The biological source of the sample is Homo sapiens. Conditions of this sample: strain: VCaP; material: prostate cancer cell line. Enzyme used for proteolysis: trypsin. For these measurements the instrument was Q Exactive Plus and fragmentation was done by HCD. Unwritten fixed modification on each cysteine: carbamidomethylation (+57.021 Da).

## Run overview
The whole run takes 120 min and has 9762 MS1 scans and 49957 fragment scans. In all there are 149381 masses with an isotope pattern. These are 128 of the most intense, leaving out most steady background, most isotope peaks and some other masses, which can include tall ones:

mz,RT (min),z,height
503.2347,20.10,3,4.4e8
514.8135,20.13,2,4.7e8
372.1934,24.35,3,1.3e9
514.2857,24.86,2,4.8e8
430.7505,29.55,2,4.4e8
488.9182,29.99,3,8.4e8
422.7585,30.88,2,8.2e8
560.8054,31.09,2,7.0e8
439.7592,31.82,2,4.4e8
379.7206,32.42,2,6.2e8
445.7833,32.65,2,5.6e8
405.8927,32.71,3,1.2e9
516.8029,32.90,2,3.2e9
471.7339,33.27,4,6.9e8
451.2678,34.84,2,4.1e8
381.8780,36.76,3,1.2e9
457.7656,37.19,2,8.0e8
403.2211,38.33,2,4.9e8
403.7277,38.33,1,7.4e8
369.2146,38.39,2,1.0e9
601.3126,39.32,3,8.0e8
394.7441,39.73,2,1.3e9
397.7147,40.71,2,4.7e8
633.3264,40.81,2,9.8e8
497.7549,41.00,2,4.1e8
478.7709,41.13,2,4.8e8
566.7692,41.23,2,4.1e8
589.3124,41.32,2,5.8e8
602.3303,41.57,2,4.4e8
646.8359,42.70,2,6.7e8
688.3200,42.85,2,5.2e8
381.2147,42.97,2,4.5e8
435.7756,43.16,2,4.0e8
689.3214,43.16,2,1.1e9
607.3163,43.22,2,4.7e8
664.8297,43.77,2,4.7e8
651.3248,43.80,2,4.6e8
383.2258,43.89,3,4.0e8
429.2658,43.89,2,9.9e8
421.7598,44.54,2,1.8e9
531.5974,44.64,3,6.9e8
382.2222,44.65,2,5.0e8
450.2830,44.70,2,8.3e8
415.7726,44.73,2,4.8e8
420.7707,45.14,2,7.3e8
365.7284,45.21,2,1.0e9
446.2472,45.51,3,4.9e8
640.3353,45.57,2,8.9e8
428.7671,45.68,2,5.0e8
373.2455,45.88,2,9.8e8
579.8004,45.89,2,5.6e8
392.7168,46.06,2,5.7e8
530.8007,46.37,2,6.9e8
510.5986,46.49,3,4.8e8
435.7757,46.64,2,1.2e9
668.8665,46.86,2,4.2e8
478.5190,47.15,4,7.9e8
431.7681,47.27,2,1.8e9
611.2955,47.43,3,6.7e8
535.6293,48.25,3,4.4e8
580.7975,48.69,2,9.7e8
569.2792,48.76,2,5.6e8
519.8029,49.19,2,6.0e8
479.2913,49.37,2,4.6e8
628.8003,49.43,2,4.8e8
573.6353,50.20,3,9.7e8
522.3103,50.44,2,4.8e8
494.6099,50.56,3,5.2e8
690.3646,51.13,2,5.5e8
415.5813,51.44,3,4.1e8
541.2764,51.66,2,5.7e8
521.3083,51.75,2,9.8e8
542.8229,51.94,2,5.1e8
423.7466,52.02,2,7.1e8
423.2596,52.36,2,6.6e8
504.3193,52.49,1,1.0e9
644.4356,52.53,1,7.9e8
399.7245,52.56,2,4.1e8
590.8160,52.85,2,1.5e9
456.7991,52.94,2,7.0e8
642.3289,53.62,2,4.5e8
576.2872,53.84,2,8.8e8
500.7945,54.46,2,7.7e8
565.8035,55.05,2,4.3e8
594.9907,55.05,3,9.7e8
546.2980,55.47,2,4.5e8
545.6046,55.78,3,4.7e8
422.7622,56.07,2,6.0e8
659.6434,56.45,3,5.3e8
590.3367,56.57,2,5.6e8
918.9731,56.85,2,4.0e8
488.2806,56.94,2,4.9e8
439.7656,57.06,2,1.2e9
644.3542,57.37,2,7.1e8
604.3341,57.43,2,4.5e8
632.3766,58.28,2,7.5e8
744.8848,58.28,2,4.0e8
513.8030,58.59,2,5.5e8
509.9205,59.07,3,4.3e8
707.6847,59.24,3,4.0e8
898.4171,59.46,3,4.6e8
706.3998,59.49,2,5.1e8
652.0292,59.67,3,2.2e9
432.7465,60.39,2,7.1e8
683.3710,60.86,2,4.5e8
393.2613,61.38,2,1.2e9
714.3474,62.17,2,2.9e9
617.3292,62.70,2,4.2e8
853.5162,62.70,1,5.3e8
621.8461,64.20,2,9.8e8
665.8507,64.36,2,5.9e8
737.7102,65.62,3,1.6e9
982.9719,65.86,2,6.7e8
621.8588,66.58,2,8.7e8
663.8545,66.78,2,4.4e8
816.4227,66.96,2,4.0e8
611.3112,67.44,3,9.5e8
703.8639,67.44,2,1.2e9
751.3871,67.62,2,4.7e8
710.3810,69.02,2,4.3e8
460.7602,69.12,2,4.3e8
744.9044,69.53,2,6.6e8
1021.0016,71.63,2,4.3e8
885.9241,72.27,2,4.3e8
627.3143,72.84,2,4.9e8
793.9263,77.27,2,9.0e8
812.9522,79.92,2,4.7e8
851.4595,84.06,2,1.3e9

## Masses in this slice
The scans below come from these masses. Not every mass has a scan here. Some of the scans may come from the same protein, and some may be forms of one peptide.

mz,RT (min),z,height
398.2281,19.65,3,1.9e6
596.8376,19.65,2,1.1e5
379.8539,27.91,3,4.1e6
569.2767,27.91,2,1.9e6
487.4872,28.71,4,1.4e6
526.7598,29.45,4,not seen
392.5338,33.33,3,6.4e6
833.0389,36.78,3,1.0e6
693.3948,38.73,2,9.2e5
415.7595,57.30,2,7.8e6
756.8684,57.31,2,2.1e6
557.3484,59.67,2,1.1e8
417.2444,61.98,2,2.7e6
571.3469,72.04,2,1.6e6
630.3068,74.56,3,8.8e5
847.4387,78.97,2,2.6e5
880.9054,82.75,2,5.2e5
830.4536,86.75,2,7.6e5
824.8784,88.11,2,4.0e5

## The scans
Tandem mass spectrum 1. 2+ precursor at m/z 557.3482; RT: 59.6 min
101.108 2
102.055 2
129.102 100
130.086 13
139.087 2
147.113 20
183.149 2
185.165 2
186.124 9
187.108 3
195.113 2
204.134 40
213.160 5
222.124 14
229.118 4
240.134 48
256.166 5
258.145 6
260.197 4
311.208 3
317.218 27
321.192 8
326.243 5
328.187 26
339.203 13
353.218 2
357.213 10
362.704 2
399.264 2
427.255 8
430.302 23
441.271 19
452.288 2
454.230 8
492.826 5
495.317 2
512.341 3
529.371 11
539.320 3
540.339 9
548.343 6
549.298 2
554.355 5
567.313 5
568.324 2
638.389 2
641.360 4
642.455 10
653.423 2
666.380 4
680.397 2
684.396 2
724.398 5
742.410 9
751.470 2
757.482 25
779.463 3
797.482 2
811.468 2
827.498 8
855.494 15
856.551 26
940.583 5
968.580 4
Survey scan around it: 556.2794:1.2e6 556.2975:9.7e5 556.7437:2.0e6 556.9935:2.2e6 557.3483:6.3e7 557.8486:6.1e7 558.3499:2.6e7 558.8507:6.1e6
Fragment assignments:
y1-H2O: 129.102
b2-H2O: 240.134
y2: 204.134
y3: 317.218
int VDL: 328.187
y8: 856.551
y7: 757.482
y4: 430.302
y1: 147.113
int DLVL: 441.271
y1-NH3: 130.086
b3-H2O: 339.203
y5: 529.371
b3: 357.213
y6: 642.455
y2-H2O: 186.124
int VDLV: 427.255
b4-H2O: 454.230
b2: 258.145
p-H2O^2: 548.343
b5-H2O: 567.313
int LVL: 326.243
int LV: 213.160
y9^2: 492.826
b6-H2O: 666.380
int DL: 229.118
b7-H2O: 779.463
y2-NH3: 187.108
y5-NH3: 512.341
a1: 102.055
b7: 797.482
b6: 684.396
int LV-CO: 185.165
imm. K: 101.108
Potential peptides:
- EKVDLVLLGK (confidence 0.99)
Protein: Electron transfer flavoprotein subunit beta (ETFB, P38117)

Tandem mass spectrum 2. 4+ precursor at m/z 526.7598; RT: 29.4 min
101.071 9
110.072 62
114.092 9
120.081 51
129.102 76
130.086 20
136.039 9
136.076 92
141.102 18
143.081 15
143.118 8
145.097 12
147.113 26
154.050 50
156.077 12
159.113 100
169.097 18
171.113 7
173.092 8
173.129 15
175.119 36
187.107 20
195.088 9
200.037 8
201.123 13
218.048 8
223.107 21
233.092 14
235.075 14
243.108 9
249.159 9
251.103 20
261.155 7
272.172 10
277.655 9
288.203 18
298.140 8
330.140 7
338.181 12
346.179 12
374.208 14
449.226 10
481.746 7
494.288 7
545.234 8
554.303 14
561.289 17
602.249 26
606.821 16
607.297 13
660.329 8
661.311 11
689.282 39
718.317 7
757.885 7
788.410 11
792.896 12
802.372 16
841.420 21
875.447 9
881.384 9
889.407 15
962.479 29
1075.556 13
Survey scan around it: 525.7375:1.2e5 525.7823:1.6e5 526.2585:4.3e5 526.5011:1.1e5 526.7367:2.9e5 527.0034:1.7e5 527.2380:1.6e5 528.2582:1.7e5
Fragment assignments:
a2: 159.113
imm. H: 110.072
y1: 175.119
y8: 962.479
y15^2: 841.420
b2: 187.107
y2: 288.203
b2-H2O: 169.097
y15^3: 561.289
y10^2: 606.821
y4: 554.303
y9: 1075.556
y5^2: 346.179
y14^2: 792.896
int HIS: 338.181
y6: 788.410
y7: 875.447
y4^2: 277.655
int PAE: 298.140
b7: 718.317
y8^2: 481.746
Potential peptides:
- SVSM[Oxidation]PAETAHISSPHHELR with an M+2 precursor (confidence 0.99)
Protein: Inactive rhomboid protein 1 (RHBDF1, Q96CC6)

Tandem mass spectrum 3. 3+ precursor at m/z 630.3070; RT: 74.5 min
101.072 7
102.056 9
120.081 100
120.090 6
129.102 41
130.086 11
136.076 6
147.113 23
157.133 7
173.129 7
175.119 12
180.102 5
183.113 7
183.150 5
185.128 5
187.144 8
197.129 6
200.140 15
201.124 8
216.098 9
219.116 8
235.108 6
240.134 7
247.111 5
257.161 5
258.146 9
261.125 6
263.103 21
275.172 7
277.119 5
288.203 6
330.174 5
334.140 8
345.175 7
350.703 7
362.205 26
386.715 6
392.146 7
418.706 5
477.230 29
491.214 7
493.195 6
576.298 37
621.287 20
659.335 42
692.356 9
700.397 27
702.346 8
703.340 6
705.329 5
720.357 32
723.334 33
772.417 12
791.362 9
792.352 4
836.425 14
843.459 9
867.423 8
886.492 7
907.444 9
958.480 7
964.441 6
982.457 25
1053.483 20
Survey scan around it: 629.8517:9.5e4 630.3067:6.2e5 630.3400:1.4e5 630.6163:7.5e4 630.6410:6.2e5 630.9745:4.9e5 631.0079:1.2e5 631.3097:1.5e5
Fragment assignments:
imm. F: 120.081
y6-CH4SO: 659.335
y1-H2O: 129.102
y5: 576.298
y6: 723.334
b6: 720.357
y4: 477.230
y3: 362.205
b8: 982.457
y1: 147.113
int DF: 263.103
b9: 1053.483
b5: 621.287
y7: 836.425
y7-CH4SO: 772.417
y1-NH3: 130.086
y2-NH3: 258.146
imm. E: 102.056
a6: 692.356
y8-CH4SO: 843.459
int SQ: 216.098
b6-H2O: 702.346
b7: 867.423
int FDA: 334.140
int M[Oxidation]V-CO: 219.116
imm. Q: 101.072
y9-CH4SO: 958.480
b3: 345.175
int DFEV: 491.214
int DFE: 392.146
y2: 275.172
int AL-CO: 157.133
int TDFE: 493.195
int DF-CO: 235.108
b8-H2O: 964.441
int LM[Oxidation]: 261.125
int AL: 185.128
y2-H2O: 257.161
int FE: 277.119
int M[Oxidation]V: 247.111
y6-H2O: 705.329
Potential peptides:
- KTDFEVFDALM[Oxidation]VDSQK (confidence 0.99)
Protein: 5'-AMP-activated protein kinase subunit beta-1 (PRKAB1, Q9Y478)

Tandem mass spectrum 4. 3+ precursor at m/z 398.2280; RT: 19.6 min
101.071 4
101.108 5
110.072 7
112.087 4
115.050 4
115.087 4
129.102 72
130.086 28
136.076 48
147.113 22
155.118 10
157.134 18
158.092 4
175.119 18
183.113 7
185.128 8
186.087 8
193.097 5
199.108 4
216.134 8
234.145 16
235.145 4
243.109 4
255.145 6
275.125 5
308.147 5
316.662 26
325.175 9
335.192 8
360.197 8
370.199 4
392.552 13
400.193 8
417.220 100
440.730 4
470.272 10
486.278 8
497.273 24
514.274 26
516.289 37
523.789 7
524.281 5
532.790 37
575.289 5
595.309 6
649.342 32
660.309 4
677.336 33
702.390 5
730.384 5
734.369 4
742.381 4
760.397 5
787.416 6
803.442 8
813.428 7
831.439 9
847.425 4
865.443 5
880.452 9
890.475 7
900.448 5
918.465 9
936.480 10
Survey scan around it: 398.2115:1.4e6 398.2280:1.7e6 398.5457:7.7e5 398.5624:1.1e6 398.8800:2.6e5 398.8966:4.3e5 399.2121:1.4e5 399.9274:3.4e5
Fragment assignments:
y1-H2O: 129.102
imm. Y: 136.076
y9^2: 532.790
y1-NH3: 130.086
y8^2: 497.273
y1: 147.113
y2: 234.145
p-NH3^3: 392.552
int ALER: 470.272
y7: 880.452
y2-H2O: 216.134
y3: 335.192
b9^2: 523.789
b2-NH3: 183.113
y5: 595.309
a1: 101.108
y9-NH3^2: 524.281
imm. R-NH3: 112.087
y7^2: 440.730
Potential peptides:
- KALERPYTSK (confidence 0.99)
Protein: N-acetylneuraminate-9-phosphate synthase (NANS, Q9NR45)

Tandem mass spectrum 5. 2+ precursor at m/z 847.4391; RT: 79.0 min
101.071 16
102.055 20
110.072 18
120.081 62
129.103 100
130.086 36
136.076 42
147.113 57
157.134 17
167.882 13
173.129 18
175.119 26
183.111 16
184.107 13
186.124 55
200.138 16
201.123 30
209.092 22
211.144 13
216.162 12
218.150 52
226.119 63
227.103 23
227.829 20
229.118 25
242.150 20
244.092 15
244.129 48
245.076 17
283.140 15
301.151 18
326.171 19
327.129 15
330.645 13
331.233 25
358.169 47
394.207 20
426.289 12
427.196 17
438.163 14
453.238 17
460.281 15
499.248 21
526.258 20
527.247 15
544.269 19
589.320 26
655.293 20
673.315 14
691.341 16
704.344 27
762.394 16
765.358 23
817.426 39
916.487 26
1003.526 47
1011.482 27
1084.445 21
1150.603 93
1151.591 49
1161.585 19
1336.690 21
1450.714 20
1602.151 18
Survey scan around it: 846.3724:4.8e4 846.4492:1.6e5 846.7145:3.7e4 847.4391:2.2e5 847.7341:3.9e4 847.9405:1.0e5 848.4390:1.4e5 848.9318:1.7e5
Fragment assignments:
y1-H2O: 129.103
y10: 1150.603
b2-H2O: 226.119
imm. F: 120.081
y1: 147.113
y2: 218.150
b2: 244.129
b3: 358.169
y9: 1003.526
y7: 817.426
y1-NH3: 130.086
y2-NH3: 201.123
y6: 704.344
y5: 589.320
y8: 916.487
y3: 331.233
int LD: 229.118
b2-NH3: 227.103
y12: 1336.690
b5-H2O: 526.258
y13: 1450.714
imm. E: 102.055
b5: 544.269
int NSV: 301.151
b4-H2O: 427.196
int DE: 245.076
b6: 691.341
y2-H2O: 200.138
int NSV-H2O: 283.140
y4: 460.281
b5-NH3: 527.247
b12-H2O^2: 673.315
Potential peptides:
- DKNSVFSVLDEEIAK (confidence 0.99)
Protein: Microtubule-actin cross-linking factor 1, isoforms 1/2/3/4/5 (MACF1, Q9UPN3)

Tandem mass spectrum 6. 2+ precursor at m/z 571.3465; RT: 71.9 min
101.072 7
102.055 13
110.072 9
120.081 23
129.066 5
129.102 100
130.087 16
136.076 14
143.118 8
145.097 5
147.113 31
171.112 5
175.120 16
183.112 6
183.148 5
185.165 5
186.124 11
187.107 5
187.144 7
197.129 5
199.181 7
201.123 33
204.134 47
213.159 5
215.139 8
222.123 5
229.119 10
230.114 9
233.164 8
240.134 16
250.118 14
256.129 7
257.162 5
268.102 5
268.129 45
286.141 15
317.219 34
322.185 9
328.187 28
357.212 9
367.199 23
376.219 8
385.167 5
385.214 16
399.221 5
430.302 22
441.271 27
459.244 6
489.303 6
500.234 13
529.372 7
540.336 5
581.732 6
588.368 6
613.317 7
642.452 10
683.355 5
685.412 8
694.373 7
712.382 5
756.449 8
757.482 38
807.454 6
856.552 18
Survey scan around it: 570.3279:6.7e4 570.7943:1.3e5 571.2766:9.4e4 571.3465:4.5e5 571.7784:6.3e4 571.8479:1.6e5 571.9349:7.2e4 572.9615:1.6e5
Relative to scan 1, the neutral mass is about 28.00 Da heavier. Shared peaks include scan 1's y1, y2, y3, y4, y5, y6, y7 and y8. Shifted by that mass: that scan's b2 to 286.141, b3 to 385.214, b6 to 712.382.
Fragment assignments:
y1-H2O: 129.102
y2: 204.134
b2-H2O: 268.129
y7: 757.482
y3: 317.219
int DL-CO: 201.123
y1: 147.113
int VDL: 328.187
int DLVL: 441.271
b3-H2O: 367.199
y4: 430.302
y8: 856.552
y1-NH3: 130.087
b3: 385.214
b2: 286.141
b4: 500.234
imm. E: 102.055
y2-H2O: 186.124
y6: 642.452
int DL: 229.119
a3: 357.212
int LG-CO: 143.118
y5: 529.372
b5: 613.317
b6-H2O: 694.373
b7-H2O: 807.454
int LV: 213.159
b6: 712.382
int LG: 171.112
int LV-CO: 185.165
y2-NH3: 187.107
Potential peptides:
- [Formyl]-EKVDLVLLGK (confidence 0.90)
Protein: Electron transfer flavoprotein subunit beta (ETFB, P38117)

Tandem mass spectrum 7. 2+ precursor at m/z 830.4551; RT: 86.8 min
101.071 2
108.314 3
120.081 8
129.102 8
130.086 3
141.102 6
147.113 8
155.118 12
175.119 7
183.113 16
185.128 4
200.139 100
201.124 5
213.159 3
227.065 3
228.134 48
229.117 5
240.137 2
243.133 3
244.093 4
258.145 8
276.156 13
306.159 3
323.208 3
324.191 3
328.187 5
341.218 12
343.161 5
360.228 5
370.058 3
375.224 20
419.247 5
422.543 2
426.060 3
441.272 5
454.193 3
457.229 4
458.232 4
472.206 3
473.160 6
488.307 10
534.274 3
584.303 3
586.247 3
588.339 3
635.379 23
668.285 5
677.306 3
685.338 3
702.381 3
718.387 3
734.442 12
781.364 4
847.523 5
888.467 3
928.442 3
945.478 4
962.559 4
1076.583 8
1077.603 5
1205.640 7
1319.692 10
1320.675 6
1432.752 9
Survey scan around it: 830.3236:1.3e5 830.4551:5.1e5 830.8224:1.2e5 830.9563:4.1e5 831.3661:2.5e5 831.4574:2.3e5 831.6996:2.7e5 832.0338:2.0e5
Fragment assignments:
a2: 200.139
b2: 228.134
y5: 635.379
y3: 375.224
y2: 276.156
b3: 341.218
y6: 734.442
y11: 1319.692
y4: 488.307
y12: 1432.752
y2-H2O: 258.145
y1: 147.113
y1-H2O: 129.102
imm. F: 120.081
y10: 1205.640
int NEND: 473.160
int DIV: 328.187
int IVF: 360.228
int DI-CO: 201.124
int NDI: 343.161
y7: 847.523
int DI: 229.117
int NE: 244.093
y8: 962.559
y1-NH3: 130.086
b5: 584.303
int ENDI: 472.206
b3-NH3: 324.191
b3-H2O: 323.208
int IV: 213.159
Potential peptides:
- NILNENDIVFIVEK (confidence 0.99)
Protein: Protein zwilch homolog (ZWILCH, Q9H900)

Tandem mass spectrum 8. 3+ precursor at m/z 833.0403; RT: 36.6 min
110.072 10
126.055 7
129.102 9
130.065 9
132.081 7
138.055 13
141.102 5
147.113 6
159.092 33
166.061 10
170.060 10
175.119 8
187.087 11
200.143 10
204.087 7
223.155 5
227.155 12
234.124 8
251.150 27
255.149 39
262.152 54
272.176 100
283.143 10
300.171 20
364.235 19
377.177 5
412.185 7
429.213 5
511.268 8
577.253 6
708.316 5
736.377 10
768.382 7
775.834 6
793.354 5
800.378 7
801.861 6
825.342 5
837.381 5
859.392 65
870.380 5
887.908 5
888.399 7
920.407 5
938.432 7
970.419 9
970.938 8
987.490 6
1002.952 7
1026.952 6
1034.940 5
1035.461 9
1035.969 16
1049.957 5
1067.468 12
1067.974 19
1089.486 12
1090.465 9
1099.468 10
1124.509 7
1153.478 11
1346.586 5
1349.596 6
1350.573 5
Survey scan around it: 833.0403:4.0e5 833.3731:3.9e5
Fragment assignments:
a2: 272.176
y8: 859.392
y2: 262.152
imm. W: 159.092
b2: 300.171
y19-CH4SO^2+i: 1067.974
y19-CH4SO^2: 1067.468
b20-NH3^2: 1153.478
y19^2: 1099.468
y19-H2O^2: 1090.465
y17^2: 970.419
y1: 175.119
y17-CH4SO^2: 938.432
y18-CH4SO^2: 1002.952
y5: 577.253
y9: 987.490
y3: 377.177
y18^2: 1034.940
y14-NH3^2: 825.342
b3: 429.213
Potential peptides:
- WIEETTAQQEM[Oxidation]M[Oxidation]KPGQAEDSR (confidence 0.90)
Protein: Microtubule-actin cross-linking factor 1, isoforms 1/2/3/4/5 (MACF1, Q9UPN3)

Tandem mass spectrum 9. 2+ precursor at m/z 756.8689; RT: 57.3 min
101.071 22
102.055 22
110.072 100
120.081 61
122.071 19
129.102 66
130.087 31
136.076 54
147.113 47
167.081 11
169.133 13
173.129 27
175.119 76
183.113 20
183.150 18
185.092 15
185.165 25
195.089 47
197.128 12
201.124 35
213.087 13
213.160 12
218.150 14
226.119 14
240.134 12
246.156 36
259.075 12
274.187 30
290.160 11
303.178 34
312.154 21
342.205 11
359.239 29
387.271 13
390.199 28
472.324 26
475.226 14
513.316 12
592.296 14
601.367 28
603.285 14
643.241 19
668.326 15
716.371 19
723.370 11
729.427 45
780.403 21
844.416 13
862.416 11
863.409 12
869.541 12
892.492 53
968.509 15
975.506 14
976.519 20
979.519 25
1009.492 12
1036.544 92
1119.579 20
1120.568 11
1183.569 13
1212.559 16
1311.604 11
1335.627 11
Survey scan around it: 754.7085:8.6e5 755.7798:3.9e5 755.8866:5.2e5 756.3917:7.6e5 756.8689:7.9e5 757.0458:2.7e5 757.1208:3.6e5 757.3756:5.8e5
Fragment assignments:
y9: 1036.544
y1: 175.119
imm. Y: 136.076
y7: 892.492
y6: 729.427
y2: 246.156
b2: 201.124
y3: 359.239
y5: 601.367
a2: 173.129
y4: 472.324
y8: 979.519
imm. Q: 101.071
imm. E: 102.055
b3-H2O: 312.154
y10-CH4SO: 1119.579
b2-H2O: 183.113
y10^2: 592.296
y10: 1183.569
Potential peptides:
- ISEM[Oxidation]GSYQELLAR (confidence 0.90)
Protein: Multidrug resistance-associated protein 1 (ABCC1, P33527)

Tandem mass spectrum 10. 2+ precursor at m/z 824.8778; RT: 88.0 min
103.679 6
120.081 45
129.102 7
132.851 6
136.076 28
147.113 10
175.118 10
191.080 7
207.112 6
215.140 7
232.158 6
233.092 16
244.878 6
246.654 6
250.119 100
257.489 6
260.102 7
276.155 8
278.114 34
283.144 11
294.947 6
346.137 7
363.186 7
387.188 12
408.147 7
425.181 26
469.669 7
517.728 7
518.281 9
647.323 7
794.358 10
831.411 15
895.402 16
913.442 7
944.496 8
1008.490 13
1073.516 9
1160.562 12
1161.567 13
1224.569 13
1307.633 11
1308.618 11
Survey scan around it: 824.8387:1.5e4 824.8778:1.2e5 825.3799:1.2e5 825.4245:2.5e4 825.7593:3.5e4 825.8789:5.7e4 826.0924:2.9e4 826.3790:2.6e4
Fragment assignments:
a2: 250.119
imm. F: 120.081
b2: 278.114
imm. Y: 136.076
b3: 425.181
y7: 895.402
y7-CH4SO: 831.411
y8: 1008.490
y10-CH4SO+i: 1161.567
y10: 1224.569
y3-H2O: 387.188
y10-CH4SO: 1160.562
y11-CH4SO: 1307.633
y6: 794.358
y1: 147.113
y4: 518.281
y2: 276.155
y8-CH4SO: 944.496
y5: 647.323
y1-H2O: 129.102
b2-H2O: 260.102
int LT: 215.140
Potential peptides:
- NYFSELTM[Oxidation]ELEEK (confidence 0.99)
Protein: Microtubule-actin cross-linking factor 1, isoforms 1/2/3/4/5 (MACF1, Q9UPN3)

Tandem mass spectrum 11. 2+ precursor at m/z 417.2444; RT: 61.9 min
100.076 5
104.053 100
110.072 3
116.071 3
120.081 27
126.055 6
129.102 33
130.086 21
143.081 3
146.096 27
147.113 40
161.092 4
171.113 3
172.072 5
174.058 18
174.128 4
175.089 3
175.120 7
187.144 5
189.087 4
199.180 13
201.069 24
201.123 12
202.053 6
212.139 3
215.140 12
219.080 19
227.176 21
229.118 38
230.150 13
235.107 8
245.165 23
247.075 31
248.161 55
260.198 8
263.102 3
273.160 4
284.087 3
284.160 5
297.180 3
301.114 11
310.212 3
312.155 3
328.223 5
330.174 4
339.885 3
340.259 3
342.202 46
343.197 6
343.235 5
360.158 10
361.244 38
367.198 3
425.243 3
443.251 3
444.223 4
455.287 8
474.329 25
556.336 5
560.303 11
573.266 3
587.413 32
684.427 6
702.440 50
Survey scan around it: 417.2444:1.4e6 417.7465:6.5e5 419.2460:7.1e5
Fragment assignments:
imm. M: 104.053
y2: 248.161
y6: 702.440
int DLL: 342.202
y1: 147.113
y3: 361.244
int DL: 229.118
y1-H2O: 129.102
y5: 587.413
b2: 247.075
y4: 474.329
y1-NH3: 130.086
int LL: 227.176
a2: 219.080
int LL-CO: 199.180
y2-H2O: 230.150
int LT: 215.140
int DL-CO: 201.123
b3: 360.158
int DLLL: 455.287
y6-H2O: 684.427
int LT-CO: 187.144
y3-H2O: 343.235
int LLT: 328.223
int LLL: 340.259
int LLT-H2O: 310.212
Potential peptides:
- MDLLLTK (confidence 0.99)
Protein: SCY1-like protein 2 (SCYL2, Q6P3W7)

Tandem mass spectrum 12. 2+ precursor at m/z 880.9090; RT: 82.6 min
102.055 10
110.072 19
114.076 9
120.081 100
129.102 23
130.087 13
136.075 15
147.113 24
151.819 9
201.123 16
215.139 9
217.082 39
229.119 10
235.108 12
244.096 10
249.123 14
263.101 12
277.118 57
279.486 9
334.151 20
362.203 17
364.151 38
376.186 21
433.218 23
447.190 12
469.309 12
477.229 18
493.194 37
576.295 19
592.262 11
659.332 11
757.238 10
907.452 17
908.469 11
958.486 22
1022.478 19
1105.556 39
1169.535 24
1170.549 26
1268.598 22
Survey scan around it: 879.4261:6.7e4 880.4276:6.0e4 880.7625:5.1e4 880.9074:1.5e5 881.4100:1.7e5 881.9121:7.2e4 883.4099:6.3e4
Compared with scan 3, this peptide measures about 128.10 Da lighter. Recurring here: that scan's y1, y3, y4 and y5. Moved by the same mass: scan 3's b3 to 217.082 (b2 here), b5 to 493.194 (b4 here), b6 to 592.262 (b5 here).
Fragment assignments:
imm. F: 120.081
int FE: 277.118
b2: 217.082
y10-CH4SO: 1105.556
b3: 364.151
b4: 493.194
y10: 1169.535
y1: 147.113
y1-H2O: 129.102
y9-CH4SO: 958.486
y11: 1268.598
int FEV: 376.186
y5: 576.295
y9: 1022.478
y4: 477.229
y3: 362.203
y8: 907.452
int EV-CO: 201.123
int FE-CO: 249.123
y1-NH3: 130.087
int DF-CO: 235.108
int DALM[Oxidation]: 447.190
int DF: 263.101
y6-CH4SO: 659.332
b5: 592.262
int EV: 229.119
imm. E: 102.055
Potential peptides:
- TDFEVFDALM[Oxidation]VDSQK (confidence 0.99)
Protein: 5'-AMP-activated protein kinase subunit beta-1 (PRKAB1, Q9Y478)

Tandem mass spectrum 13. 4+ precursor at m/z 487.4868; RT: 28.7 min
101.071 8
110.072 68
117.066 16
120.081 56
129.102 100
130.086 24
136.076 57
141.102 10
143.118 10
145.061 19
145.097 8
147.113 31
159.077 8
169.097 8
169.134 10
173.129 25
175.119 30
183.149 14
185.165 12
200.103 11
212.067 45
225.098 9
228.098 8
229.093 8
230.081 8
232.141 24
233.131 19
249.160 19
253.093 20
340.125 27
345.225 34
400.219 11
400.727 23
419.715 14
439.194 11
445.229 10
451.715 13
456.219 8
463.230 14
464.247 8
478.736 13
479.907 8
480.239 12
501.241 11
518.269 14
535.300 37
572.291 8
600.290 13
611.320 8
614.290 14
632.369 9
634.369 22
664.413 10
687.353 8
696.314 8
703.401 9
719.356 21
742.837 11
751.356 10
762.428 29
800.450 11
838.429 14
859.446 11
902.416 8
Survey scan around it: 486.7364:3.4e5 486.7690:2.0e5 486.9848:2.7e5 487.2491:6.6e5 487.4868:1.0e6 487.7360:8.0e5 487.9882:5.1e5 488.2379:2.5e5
Fragment assignments:
y1-H2O: 129.102
imm. H: 110.072
y1: 147.113
y1-NH3: 130.086
y13-CH4SO^2: 719.356
b2: 145.061
a2: 117.066
y8-CH4SO^2: 419.715
y8-CH4SO: 838.429
int PLHD: 463.230
y8^2: 451.715
b12^2: 600.290
y13-NH3^2: 742.837
y13^3: 501.241
y13^2: 751.356
b3-H2O: 228.098
y8: 902.416
Potential peptides:
- SGTSIPLHDHPGM[Oxidation]HGM[Oxidation]LK (confidence 0.90)
Protein: 2-aminoethanethiol dioxygenase (ADO, Q96SZ5)

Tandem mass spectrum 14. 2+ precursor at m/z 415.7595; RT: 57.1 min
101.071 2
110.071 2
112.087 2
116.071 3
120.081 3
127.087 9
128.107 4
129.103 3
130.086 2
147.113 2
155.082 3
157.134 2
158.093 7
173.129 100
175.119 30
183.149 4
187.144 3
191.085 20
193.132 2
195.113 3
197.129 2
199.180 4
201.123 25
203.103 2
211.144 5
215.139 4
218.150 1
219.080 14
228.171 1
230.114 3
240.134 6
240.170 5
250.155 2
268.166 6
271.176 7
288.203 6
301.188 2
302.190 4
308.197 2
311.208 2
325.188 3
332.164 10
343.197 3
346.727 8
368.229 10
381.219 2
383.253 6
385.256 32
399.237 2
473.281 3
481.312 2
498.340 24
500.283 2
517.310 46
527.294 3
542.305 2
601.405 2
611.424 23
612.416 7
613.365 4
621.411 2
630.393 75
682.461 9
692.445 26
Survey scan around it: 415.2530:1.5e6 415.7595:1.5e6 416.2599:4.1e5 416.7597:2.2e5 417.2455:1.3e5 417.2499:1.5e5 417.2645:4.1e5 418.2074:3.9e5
Fragment assignments:
a2: 173.129
y5: 630.393
y4: 517.310
y1: 175.119
b2: 201.123
y2-NH3: 271.176
y1-NH3: 158.093
y2: 288.203
int LT: 215.139
y5-NH3: 613.365
int TQ: 230.114
int LTQ-H2O: 325.188
int LTQ: 343.197
int LT-CO: 187.144
imm. R-NH3: 112.087
imm. Q: 101.071
int LT-H2O: 197.129
y3-NH3: 399.237
y4-NH3: 500.283
y4-H2O^2: 250.155
Potential peptides:
- SLLTQLR (confidence 0.45)
Protein: 2-aminoethanethiol dioxygenase (ADO, Q96SZ5), if the peptide is right

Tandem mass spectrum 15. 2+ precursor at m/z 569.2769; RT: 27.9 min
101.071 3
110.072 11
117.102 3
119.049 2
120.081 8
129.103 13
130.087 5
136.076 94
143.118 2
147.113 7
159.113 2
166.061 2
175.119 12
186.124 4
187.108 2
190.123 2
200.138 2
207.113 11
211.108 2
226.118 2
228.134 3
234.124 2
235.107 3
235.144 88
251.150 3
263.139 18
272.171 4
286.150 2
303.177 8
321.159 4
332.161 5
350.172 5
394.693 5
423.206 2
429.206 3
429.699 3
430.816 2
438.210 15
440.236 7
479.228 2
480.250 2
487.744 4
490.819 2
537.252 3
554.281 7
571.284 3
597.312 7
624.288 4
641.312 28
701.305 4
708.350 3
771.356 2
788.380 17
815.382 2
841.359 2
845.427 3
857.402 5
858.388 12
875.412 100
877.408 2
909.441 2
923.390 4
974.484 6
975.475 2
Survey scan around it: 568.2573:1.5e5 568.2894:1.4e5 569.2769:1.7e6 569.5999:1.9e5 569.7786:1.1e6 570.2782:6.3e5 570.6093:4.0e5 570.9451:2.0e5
Fragment assignments:
y7: 875.412
imm. Y: 136.076
a2: 235.144
y5: 641.312
b2: 263.139
y6: 788.380
y7^2: 438.210
y7-NH3: 858.388
y1: 175.119
int SF-CO: 207.113
imm. H: 110.072
imm. F: 120.081
y2: 303.177
y3: 440.236
y4: 554.281
y8: 974.484
b3-H2O: 332.161
y7-H2O: 857.402
y6^2: 394.693
b3: 350.172
y5-NH3: 624.288
y8^2: 487.744
y5^2: 321.159
int SF: 235.107
y7-H2O^2: 429.206
y7-NH3^2: 429.699
y4-NH3: 537.252
imm. Q: 101.071
int VS: 187.108
y3-NH3: 423.206
y6-NH3: 771.356
y2-NH3: 286.150
b4-H2O: 479.228
int VS-CO: 159.113
Potential peptides:
- YVSFSNHQR (confidence 0.99)
Protein: Zinc finger protein 814 (ZNF814, B7Z6K7) (or a close relative)

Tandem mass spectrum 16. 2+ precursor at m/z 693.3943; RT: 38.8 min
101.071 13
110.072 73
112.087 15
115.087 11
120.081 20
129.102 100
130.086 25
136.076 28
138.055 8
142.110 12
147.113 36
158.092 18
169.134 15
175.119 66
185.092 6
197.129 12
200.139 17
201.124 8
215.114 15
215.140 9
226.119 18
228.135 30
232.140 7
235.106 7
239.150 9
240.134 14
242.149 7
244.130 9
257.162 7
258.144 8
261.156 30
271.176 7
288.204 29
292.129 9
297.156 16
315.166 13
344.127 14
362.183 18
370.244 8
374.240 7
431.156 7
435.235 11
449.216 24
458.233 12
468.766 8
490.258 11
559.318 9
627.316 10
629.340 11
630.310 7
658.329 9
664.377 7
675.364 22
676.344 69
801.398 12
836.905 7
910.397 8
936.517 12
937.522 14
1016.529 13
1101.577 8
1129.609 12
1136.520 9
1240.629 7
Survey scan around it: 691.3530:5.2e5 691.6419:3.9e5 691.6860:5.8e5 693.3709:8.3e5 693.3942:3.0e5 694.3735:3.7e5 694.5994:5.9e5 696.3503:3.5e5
Fragment assignments:
y1-H2O: 129.102
y1: 147.113
y2: 261.156
y1-NH3: 130.086
b2-NH3: 240.134
imm. Q: 101.071
y9: 1016.529
y10: 1129.609
y11^2: 629.340
b2-H2O: 239.150
y2-NH3: 244.130
y5: 559.318
b3: 370.244
b2: 257.162
y3: 374.240
y11-NH3: 1240.629
Potential peptides:
- KQISEQLNALNK (confidence 0.99)
Protein: Microtubule-actin cross-linking factor 1, isoforms 1/2/3/4/5 (MACF1, Q9UPN3)

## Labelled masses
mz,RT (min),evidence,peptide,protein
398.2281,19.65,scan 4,KALERPYTSK,NANS
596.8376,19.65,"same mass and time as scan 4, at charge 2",KALERPYTSK,NANS
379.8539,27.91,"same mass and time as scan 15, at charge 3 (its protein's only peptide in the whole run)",YVSFSNHQR,ZNF814 (or a close relative) (rests on one peptide)
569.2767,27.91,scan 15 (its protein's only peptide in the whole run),YVSFSNHQR,ZNF814 (or a close relative) (rests on one peptide)
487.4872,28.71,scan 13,SGTSIPLHDHPGM[Oxidation]HGM[Oxidation]LK,ADO
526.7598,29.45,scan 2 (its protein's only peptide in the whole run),SVSM[Oxidation]PAETAHISSPHHELR with an M+2 precursor,RHBDF1 (rests on one peptide)
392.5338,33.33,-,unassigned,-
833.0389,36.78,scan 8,WIEETTAQQEM[Oxidation]M[Oxidation]KPGQAEDSR,MACF1
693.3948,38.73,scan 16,KQISEQLNALNK,MACF1
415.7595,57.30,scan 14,SLLTQLR (only a guess),"ADO, if the peptide is right"
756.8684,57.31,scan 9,ISEM[Oxidation]GSYQELLAR,ABCC1
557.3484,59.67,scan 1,EKVDLVLLGK,ETFB
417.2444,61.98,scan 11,MDLLLTK,SCYL2
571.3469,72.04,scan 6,[Formyl]-EKVDLVLLGK,ETFB
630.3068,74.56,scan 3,KTDFEVFDALM[Oxidation]VDSQK,PRKAB1
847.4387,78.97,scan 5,DKNSVFSVLDEEIAK,MACF1
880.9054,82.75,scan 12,TDFEVFDALM[Oxidation]VDSQK,PRKAB1
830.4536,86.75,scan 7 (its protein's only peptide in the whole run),NILNENDIVFIVEK,ZWILCH (rests on one peptide)
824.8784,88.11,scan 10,NYFSELTM[Oxidation]ELEEK,MACF1

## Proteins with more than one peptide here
- Scans 3 and 12: 2 peptides of 5'-AMP-activated protein kinase subunit beta-1 (PRKAB1, Q9Y478). These scans cover residues 157-172 of its 270 residues.
- Scans 5, 8, 10 and 16: 4 peptides of Microtubule-actin cross-linking factor 1, isoforms 1/2/3/4/5 (MACF1, Q9UPN3). These scans cover residues 720-732, 1209-1223, 1290-1310 and 1505-1516 of its 7388 residues.